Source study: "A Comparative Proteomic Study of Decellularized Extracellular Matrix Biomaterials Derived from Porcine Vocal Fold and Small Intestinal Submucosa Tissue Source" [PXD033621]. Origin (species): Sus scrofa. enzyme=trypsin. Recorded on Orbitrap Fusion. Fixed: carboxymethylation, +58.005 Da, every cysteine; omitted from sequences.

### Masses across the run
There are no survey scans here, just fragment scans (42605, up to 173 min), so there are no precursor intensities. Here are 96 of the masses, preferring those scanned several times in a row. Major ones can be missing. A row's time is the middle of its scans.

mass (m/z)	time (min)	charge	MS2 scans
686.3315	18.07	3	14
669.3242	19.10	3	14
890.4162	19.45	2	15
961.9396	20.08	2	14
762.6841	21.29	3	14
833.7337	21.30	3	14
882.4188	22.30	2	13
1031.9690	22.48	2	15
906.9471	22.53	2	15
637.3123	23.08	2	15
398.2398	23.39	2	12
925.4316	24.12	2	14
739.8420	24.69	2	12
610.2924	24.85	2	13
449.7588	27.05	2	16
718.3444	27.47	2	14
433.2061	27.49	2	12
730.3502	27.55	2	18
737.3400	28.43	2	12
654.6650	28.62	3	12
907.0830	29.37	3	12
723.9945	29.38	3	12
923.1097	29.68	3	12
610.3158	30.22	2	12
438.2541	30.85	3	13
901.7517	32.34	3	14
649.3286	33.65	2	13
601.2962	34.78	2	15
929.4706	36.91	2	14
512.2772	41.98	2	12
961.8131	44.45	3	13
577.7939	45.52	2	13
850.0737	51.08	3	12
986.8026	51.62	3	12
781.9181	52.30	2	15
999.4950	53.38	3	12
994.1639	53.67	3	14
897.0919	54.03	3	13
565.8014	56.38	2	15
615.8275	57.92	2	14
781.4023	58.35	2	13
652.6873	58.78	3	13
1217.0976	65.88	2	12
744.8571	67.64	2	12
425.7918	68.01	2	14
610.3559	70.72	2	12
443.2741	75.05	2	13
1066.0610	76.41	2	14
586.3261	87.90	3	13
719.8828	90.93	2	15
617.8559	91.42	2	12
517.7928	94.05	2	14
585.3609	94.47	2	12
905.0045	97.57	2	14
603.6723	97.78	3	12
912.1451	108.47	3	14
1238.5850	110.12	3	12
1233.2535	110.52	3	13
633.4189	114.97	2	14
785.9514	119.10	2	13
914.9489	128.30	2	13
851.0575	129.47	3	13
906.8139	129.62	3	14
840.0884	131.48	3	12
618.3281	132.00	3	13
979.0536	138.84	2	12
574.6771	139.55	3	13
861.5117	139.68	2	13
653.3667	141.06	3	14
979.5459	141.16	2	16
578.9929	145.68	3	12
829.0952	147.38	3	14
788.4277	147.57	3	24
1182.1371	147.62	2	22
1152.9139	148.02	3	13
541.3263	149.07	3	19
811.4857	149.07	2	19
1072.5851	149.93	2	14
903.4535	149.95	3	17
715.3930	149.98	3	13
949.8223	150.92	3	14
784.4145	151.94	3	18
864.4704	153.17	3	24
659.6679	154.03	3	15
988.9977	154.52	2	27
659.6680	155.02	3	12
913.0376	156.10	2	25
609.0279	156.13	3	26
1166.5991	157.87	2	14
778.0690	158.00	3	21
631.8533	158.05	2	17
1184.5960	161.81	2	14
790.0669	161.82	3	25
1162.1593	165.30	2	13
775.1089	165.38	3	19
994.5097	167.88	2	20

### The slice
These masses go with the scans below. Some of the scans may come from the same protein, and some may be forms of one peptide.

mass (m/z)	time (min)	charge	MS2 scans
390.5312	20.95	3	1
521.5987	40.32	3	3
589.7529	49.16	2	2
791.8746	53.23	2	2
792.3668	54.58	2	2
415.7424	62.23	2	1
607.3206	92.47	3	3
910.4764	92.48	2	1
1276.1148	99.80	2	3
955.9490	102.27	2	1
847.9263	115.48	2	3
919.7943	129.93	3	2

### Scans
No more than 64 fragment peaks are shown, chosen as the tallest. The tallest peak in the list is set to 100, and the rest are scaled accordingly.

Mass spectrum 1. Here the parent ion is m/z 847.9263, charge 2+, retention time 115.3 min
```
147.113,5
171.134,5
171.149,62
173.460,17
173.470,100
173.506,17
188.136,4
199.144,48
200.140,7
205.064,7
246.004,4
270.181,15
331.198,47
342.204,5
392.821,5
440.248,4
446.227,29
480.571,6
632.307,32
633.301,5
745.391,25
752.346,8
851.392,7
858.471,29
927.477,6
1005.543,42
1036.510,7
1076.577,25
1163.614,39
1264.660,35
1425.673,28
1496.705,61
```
Peak annotations:
147.113 → y1
331.198 → y3
446.227 → y4
632.307 → y5
745.391 → y6
858.471 → y7
1005.543 → y8
1076.577 → y9
1163.614 → y10
1264.660 → y11
1425.673 → y12
1496.705 → y13
199.144 → b2
270.181 → b3
171.149 → a2
Putative peptide: VVACTSAFLLWDPSK (prob. 99%)

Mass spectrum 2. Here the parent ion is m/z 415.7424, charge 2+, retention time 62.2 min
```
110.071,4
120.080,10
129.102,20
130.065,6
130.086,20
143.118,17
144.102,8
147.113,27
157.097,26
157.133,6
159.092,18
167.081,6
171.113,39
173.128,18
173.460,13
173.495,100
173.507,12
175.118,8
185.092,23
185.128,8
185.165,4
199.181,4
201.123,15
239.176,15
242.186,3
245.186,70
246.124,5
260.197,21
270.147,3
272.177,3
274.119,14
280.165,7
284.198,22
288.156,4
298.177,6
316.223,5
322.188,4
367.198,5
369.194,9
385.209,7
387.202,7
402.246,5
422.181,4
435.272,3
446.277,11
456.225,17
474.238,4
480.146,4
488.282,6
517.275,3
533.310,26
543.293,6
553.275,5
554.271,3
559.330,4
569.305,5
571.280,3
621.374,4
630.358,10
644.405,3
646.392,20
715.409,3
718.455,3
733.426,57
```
Peak annotations:
147.113 → y1
260.197 → y2
446.277 → y3
533.310 → y4
646.392 → y5
733.426 → y6
185.092 → b2
298.177 → b3
385.209 → b4
129.102 → y1-H2O
130.086 → y1-NH3
242.186 → y2-H2O
715.409 → y6-H2O
167.081 → b2-H2O
280.165 → b3-H2O
367.198 → b4-H2O
553.275 → b5-H2O
157.097 → a2
270.147 → internal-SIS-H2O
288.156 → internal-SIS
369.194 → internal-ISW-H2O
387.202 → internal-ISW
474.238 → internal-SISW
159.092 → immonium W
Putative peptide: PSISWLK (prob. 90%)

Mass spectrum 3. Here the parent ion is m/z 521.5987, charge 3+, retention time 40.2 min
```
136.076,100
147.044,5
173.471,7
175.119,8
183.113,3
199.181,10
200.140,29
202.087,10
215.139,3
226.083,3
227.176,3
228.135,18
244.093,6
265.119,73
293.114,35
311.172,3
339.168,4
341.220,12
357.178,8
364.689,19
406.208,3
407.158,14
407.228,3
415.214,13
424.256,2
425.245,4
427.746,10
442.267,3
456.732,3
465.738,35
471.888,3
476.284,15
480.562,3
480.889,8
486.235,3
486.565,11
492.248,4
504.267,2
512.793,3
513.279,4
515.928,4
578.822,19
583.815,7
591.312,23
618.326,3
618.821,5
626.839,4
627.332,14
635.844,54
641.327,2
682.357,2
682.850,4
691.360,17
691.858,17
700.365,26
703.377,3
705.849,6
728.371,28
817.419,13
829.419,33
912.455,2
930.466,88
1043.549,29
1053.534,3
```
Peak annotations:
175.119 → y1
476.284 → y4
591.312 → y5
728.371 → y6
364.689 → y6 2+
829.419 → y7
415.214 → y7 2+
930.466 → y8
465.738 → y8 2+
1043.549 → y9
578.822 → y10 2+
635.844 → y11 2+
700.365 → y12 2+
293.114 → b2
407.158 → b3
406.208 → y7-H2O 2+
912.455 → y8-H2O
456.732 → y8-H2O 2+
513.279 → y9-H2O 2+
626.839 → y11-H2O 2+
627.332 → y11-NH3 2+
691.360 → y12-H2O 2+
691.858 → y12-NH3 2+
817.419 → b7-H2O
265.119 → a2
515.928 → precursor-NH3 3+
199.181 → internal-LI-CO
200.140 → internal-NL-CO
215.139 → internal-IT
226.083 → internal-EN-H2O
227.176 → internal-LI
228.135 → internal-NL
244.093 → internal-EN
339.168 → internal-ENL-H2O
341.220 → internal-NLI
357.178 → internal-ENL
442.267 → internal-NLIT
136.076 → immonium Y
Putative peptide: YENLITTHDSTIR (prob. 99%)

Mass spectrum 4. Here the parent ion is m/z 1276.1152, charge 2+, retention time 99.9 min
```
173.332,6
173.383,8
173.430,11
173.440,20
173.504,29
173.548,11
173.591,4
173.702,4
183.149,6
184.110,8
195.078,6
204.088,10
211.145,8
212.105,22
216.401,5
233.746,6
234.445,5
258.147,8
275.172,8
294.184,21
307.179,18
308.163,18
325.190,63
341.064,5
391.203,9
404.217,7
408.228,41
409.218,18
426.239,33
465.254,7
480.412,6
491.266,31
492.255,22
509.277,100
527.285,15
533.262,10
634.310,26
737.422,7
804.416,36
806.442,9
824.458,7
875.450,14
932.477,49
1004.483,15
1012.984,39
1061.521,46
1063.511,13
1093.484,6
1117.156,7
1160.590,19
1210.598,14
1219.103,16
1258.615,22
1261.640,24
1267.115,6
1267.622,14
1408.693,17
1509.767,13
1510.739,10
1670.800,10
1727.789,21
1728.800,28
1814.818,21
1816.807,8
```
Peak annotations:
275.172 → y2
404.217 → y3
533.262 → y4
634.310 → y5
804.416 → y7
875.450 → y8
932.477 → y9
1061.521 → y10
1160.590 → y11
1261.640 → y12
1509.767 → y14
1727.789 → y16
1814.818 → y17
1012.984 → y19 2+
1063.511 → y20 2+
1219.103 → y23 2+
212.105 → b2
325.190 → b3
426.239 → b4
527.285 → b5
737.422 → b7
824.458 → b8
258.147 → y2-NH3
1210.598 → y23-NH3 2+
195.078 → b2-NH3
307.179 → b3-H2O
308.163 → b3-NH3
408.228 → b4-H2O
509.277 → b5-H2O
806.442 → b8-H2O
184.110 → a2
1267.115 → precursor-H2O 2+
1267.622 → precursor-NH3 2+
183.149 → internal-PL-CO
211.145 → internal-PL
1728.800 → y16 iso1
Putative peptide: NPLTTPLSGCTFTVEGAGLTEEQK (prob. 99%)

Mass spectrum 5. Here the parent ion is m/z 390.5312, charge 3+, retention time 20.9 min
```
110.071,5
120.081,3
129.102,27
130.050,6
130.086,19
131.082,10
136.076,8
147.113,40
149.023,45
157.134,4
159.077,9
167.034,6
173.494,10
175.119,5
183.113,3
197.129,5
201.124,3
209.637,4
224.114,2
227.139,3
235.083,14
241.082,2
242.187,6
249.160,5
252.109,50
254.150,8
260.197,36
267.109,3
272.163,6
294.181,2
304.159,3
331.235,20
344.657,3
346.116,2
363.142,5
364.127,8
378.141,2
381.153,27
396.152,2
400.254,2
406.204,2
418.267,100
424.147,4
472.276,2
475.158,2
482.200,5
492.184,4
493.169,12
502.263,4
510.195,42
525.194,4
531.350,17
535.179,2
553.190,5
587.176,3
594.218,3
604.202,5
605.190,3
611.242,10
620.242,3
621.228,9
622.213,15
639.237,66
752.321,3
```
Peak annotations:
147.113 → y1
260.197 → y2
331.235 → y3
418.267 → y4
209.637 → y4 2+
531.350 → y5
252.109 → b2
381.153 → b3
510.195 → b4
639.237 → b5
752.321 → b6
129.102 → y1-H2O
130.086 → y1-NH3
242.187 → y2-H2O
400.254 → y4-H2O
201.124 → y4-NH3 2+
235.083 → b2-NH3
363.142 → b3-H2O
364.127 → b3-NH3
492.184 → b4-H2O
493.169 → b4-NH3
621.228 → b5-H2O
622.213 → b5-NH3
224.114 → a2
482.200 → a4
611.242 → a5
131.082 → internal-SA-CO
159.077 → internal-SA
254.150 → internal-ISA-H2O
267.109 → internal-HE
272.163 → internal-ISA
378.141 → internal-HEE-H2O
396.152 → internal-HEE
525.194 → internal-HEEE
110.071 → immonium H
Putative peptide: NHEEEISALK (prob. 99%)

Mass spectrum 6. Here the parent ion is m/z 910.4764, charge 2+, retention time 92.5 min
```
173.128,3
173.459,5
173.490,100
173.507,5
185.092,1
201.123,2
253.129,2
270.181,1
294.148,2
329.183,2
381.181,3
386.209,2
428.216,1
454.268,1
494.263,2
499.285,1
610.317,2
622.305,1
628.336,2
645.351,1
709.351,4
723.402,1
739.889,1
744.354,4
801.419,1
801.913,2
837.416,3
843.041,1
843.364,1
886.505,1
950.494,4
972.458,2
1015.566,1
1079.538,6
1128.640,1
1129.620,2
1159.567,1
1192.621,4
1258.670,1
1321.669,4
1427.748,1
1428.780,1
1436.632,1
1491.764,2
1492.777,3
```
Peak annotations:
294.148 → y2
381.181 → y3
494.263 → y4
709.351 → y6
837.416 → y7
950.494 → y8
1079.538 → y9
1192.621 → y10
1321.669 → y11
1491.764 → y13
201.123 → b2
329.183 → b3
386.209 → b4
499.285 → b5
628.336 → b6
886.505 → y8-CH4SO
801.419 → y14-H2O 2+
801.913 → y14-NH3 2+
610.317 → b6-H2O
723.402 → b7-H2O
173.128 → a2
428.216 → internal-QGLE
1492.777 → y13 iso1
Putative peptide: TVQGLEIELQSQLSM(ox)K (prob. 99%)

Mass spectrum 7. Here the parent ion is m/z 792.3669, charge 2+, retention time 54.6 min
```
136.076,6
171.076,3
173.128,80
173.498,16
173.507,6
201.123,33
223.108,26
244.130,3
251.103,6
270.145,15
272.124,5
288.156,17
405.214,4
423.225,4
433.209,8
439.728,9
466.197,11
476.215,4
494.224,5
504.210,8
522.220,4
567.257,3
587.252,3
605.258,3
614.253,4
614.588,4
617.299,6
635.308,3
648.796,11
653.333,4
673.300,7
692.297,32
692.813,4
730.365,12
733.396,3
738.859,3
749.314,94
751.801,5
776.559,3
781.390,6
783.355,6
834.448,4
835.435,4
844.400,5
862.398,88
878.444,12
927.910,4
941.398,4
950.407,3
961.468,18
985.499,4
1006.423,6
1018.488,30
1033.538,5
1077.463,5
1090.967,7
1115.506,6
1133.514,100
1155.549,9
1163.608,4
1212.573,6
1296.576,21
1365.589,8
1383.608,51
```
Peak annotations:
466.197 → y4
692.297 → y6
749.314 → y7
862.398 → y8
961.468 → y9
1018.488 → y10
1133.514 → y11
567.257 → y11 2+
1296.576 → y12
648.796 → y12 2+
1383.608 → y13
201.123 → b2
288.156 → b3
1115.506 → y11-H2O
1365.589 → y13-H2O
270.145 → b3-H2O
433.209 → b4-H2O
605.258 → b6-H2O
173.128 → a2
783.355 → precursor-H2O 2+
223.108 → internal-SY-CO
251.103 → internal-SY
272.124 → internal-N(deam)GV
136.076 → immonium Y
Putative peptide: TVSYN(deam)GVLGPECGTK (prob. 99%)

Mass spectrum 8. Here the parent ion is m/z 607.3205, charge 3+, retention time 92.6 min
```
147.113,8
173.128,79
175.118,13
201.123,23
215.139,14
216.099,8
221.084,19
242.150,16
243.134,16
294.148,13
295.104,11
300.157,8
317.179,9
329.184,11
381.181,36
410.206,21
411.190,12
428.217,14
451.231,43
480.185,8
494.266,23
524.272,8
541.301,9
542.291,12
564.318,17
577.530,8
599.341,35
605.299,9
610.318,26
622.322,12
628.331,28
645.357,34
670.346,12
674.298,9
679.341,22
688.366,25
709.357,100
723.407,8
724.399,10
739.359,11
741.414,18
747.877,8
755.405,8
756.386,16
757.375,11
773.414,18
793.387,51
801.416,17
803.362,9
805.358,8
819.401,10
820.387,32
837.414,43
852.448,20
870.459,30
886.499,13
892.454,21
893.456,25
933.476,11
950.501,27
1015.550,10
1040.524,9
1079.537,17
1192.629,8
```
Same neutral mass as scan 6, at another charge and at about the same time. Shared peaks include that scan's y2, y3, y4, y6, y7, y8, y9 and y10.
Peak annotations:
147.113 → y1
294.148 → y2
381.181 → y3
494.266 → y4
622.322 → y5
709.357 → y6
837.414 → y7
950.501 → y8
1079.537 → y9
1192.629 → y10
201.123 → b2
329.184 → b3
628.331 → b6
741.414 → b7
870.459 → b8
605.299 → y5-NH3
645.357 → y6-CH4SO
773.414 → y7-CH4SO
819.401 → y7-H2O
820.387 → y7-NH3
410.206 → y7-H2O 2+
886.499 → y8-CH4SO
933.476 → y8-NH3
801.416 → y14-H2O 2+
610.318 → b6-H2O
723.407 → b7-H2O
852.448 → b8-H2O
173.128 → a2
215.139 → internal-LE-CO
216.099 → internal-QS
242.150 → internal-LQ
243.134 → internal-LE
300.157 → internal-GLE
428.217 → internal-QGLE
Putative peptide: TVQGLEIELQSQLSM(ox)K (prob. 99%)

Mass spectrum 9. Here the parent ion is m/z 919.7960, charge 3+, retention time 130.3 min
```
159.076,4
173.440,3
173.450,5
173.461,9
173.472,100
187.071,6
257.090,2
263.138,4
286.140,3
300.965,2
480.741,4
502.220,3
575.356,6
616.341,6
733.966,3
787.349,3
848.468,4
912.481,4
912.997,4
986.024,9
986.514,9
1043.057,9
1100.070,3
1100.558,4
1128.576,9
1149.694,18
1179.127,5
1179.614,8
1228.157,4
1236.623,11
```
Peak annotations:
616.341 → y6
1149.694 → y11
575.356 → y11 2+
912.481 → y17 2+
986.024 → y18 2+
1100.070 → y20 2+
1128.576 → y21 2+
1179.127 → y22 2+
1236.623 → y23 2+
187.071 → b2
286.140 → b3
502.220 → b5
787.349 → b8
159.076 → a2
Putative peptide: DAVDTGDIFESFSSHPPLILPLGSSR (prob. 90%)

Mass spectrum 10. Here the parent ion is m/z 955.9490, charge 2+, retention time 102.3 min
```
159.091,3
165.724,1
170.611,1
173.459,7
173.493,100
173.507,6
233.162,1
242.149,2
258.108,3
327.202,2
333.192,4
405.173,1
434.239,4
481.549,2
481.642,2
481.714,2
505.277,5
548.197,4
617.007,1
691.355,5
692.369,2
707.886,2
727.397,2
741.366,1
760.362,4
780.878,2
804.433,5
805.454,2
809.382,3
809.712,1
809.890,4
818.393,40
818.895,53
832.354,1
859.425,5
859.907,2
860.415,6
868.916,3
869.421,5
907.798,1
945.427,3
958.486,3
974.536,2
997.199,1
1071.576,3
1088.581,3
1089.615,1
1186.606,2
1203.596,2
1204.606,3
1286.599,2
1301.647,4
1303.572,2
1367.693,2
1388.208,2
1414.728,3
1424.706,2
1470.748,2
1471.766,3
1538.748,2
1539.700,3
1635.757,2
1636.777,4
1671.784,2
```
Peak annotations:
333.192 → y2
434.239 → y3
505.277 → y4
691.355 → y5
804.433 → y6
974.536 → y8
1088.581 → y9
1203.596 → y10
1538.748 → y13
1635.757 → y14
818.393 → y14 2+
868.916 → y15 2+
1071.576 → y9-NH3
1186.606 → y10-NH3
809.382 → y14-H2O 2+
809.890 → y14-NH3 2+
859.907 → y15-H2O 2+
860.415 → y15-NH3 2+
258.108 → b3-H2O
548.197 → internal-PN(deam)GYD
159.091 → immonium W
818.895 → y14 2+ iso1
869.421 → y15 2+ iso1
1204.606 → y10 iso1
Putative peptide: SSTPN(deam)GYDNGIIWATWK (prob. 85%); SSTPNGYDN(deam)GIIWATWK (prob. 5%)
Localization is not certain.

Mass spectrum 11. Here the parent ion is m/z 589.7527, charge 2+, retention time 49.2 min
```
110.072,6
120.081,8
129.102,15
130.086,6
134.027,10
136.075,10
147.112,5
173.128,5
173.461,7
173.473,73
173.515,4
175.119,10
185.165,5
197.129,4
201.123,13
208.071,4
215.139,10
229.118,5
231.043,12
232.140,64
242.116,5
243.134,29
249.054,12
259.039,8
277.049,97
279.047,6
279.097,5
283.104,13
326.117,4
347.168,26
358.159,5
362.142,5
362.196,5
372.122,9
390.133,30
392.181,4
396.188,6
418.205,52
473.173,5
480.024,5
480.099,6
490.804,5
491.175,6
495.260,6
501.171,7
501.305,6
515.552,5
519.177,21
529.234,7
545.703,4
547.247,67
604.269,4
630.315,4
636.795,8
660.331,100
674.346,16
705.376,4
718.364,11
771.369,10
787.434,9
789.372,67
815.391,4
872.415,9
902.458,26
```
Peak annotations:
175.119 → y1
232.140 → y2
347.168 → y3
418.205 → y4
547.247 → y5
660.331 → y6
789.372 → y7
902.458 → y8
277.049 → b2
390.133 → b3
519.177 → b4
529.234 → y5-H2O
771.369 → y7-H2O
259.039 → b2-H2O
372.122 → b3-H2O
501.171 → b4-H2O
134.027 → a1
249.054 → a2
362.142 → a3
201.123 → internal-DL-CO
215.139 → internal-LE-CO
229.118 → internal-DL
243.134 → internal-LE
358.159 → internal-DLE
Putative peptide: CDLELEAN(deam)GR (prob. 99%)

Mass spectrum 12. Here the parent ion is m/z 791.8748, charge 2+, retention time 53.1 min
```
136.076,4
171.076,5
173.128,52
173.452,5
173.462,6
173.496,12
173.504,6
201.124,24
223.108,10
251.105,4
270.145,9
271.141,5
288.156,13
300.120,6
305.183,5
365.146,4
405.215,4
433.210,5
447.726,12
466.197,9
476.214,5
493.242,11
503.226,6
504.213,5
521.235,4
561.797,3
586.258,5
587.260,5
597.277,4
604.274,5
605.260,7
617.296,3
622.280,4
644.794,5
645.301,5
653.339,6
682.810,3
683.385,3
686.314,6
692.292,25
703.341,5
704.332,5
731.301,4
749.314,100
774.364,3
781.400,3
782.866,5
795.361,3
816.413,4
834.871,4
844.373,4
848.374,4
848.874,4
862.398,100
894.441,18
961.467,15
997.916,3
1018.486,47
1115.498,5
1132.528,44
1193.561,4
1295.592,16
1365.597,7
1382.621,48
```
Compared with scan 7, the neutral mass is about 0.98 Da lighter. Recurring here: scan 7's b2, b3, y4, y6, y7, y8, y9 and y10. Shifted by that mass: scan 7's y11 to 1132.528, y12 to 1295.592, y13 to 1382.621.
Peak annotations:
305.183 → y3
466.197 → y4
692.292 → y6
749.314 → y7
862.398 → y8
961.467 → y9
1018.486 → y10
1132.528 → y11
1295.592 → y12
1382.621 → y13
201.124 → b2
288.156 → b3
622.280 → b6
731.301 → y7-H2O
1115.498 → y11-NH3
1365.597 → y13-NH3
682.810 → y13-H2O 2+
270.145 → b3-H2O
433.210 → b4-H2O
604.274 → b6-H2O
605.260 → b6-NH3
703.341 → b7-H2O
704.332 → b7-NH3
173.128 → a2
782.866 → precursor-H2O 2+
223.108 → internal-SY-CO
251.105 → internal-SY
271.141 → internal-NGV
365.146 → internal-SYN
136.076 → immonium Y
Putative peptide: TVSYNGVLGPECGTK (prob. 99%)

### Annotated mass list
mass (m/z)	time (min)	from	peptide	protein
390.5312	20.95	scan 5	NHEEEISALK	KRT15 (or a close relative)
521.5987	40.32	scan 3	YENLITTHDSTIR	FGG
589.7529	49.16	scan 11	CDLELEAN(deam)GR	TGM2
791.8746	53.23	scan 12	TVSYNGVLGPECGTK	TGM2
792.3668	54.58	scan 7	TVSYN(deam)GVLGPECGTK	TGM2
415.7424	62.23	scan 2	PSISWLK	-
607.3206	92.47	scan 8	TVQGLEIELQSQLSM(ox)K	KRT15 (or a close relative)
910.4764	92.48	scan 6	TVQGLEIELQSQLSM(ox)K	KRT15 (or a close relative)
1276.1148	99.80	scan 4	NPLTTPLSGCTFTVEGAGLTEEQK	TGM2
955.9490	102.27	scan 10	SSTPN(deam)GYDNGIIWATWK (site uncertain)	FGG
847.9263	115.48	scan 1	VVACTSAFLLWDPSK	BLVRB
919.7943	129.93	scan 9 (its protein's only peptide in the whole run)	DAVDTGDIFESFSSHPPLILPLGSSR	RASIP1 (rests on one peptide)

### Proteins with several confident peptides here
- Scans 3 and 10: 2 peptides of Fibrinogen gamma chain (FGG, A0A8D1JIK3). These scans cover residues 123-135 and 384-400 of its 454 residues.
- Scans 4, 7, 11 and 12: 3 peptides of Protein-glutamine gamma-glutamyltransferase 2 (TGM2, A0A8D1U9A1). These scans cover residues 10-19, 513-527 and 611-634 of its 687 residues.
- Scans 5, 6 and 8: 2 peptides of Keratin, type I cytoskeletal 19 (KRT15, A0A8D0PSM8). These scans cover residues 257-266 and 361-376 of its 487 residues.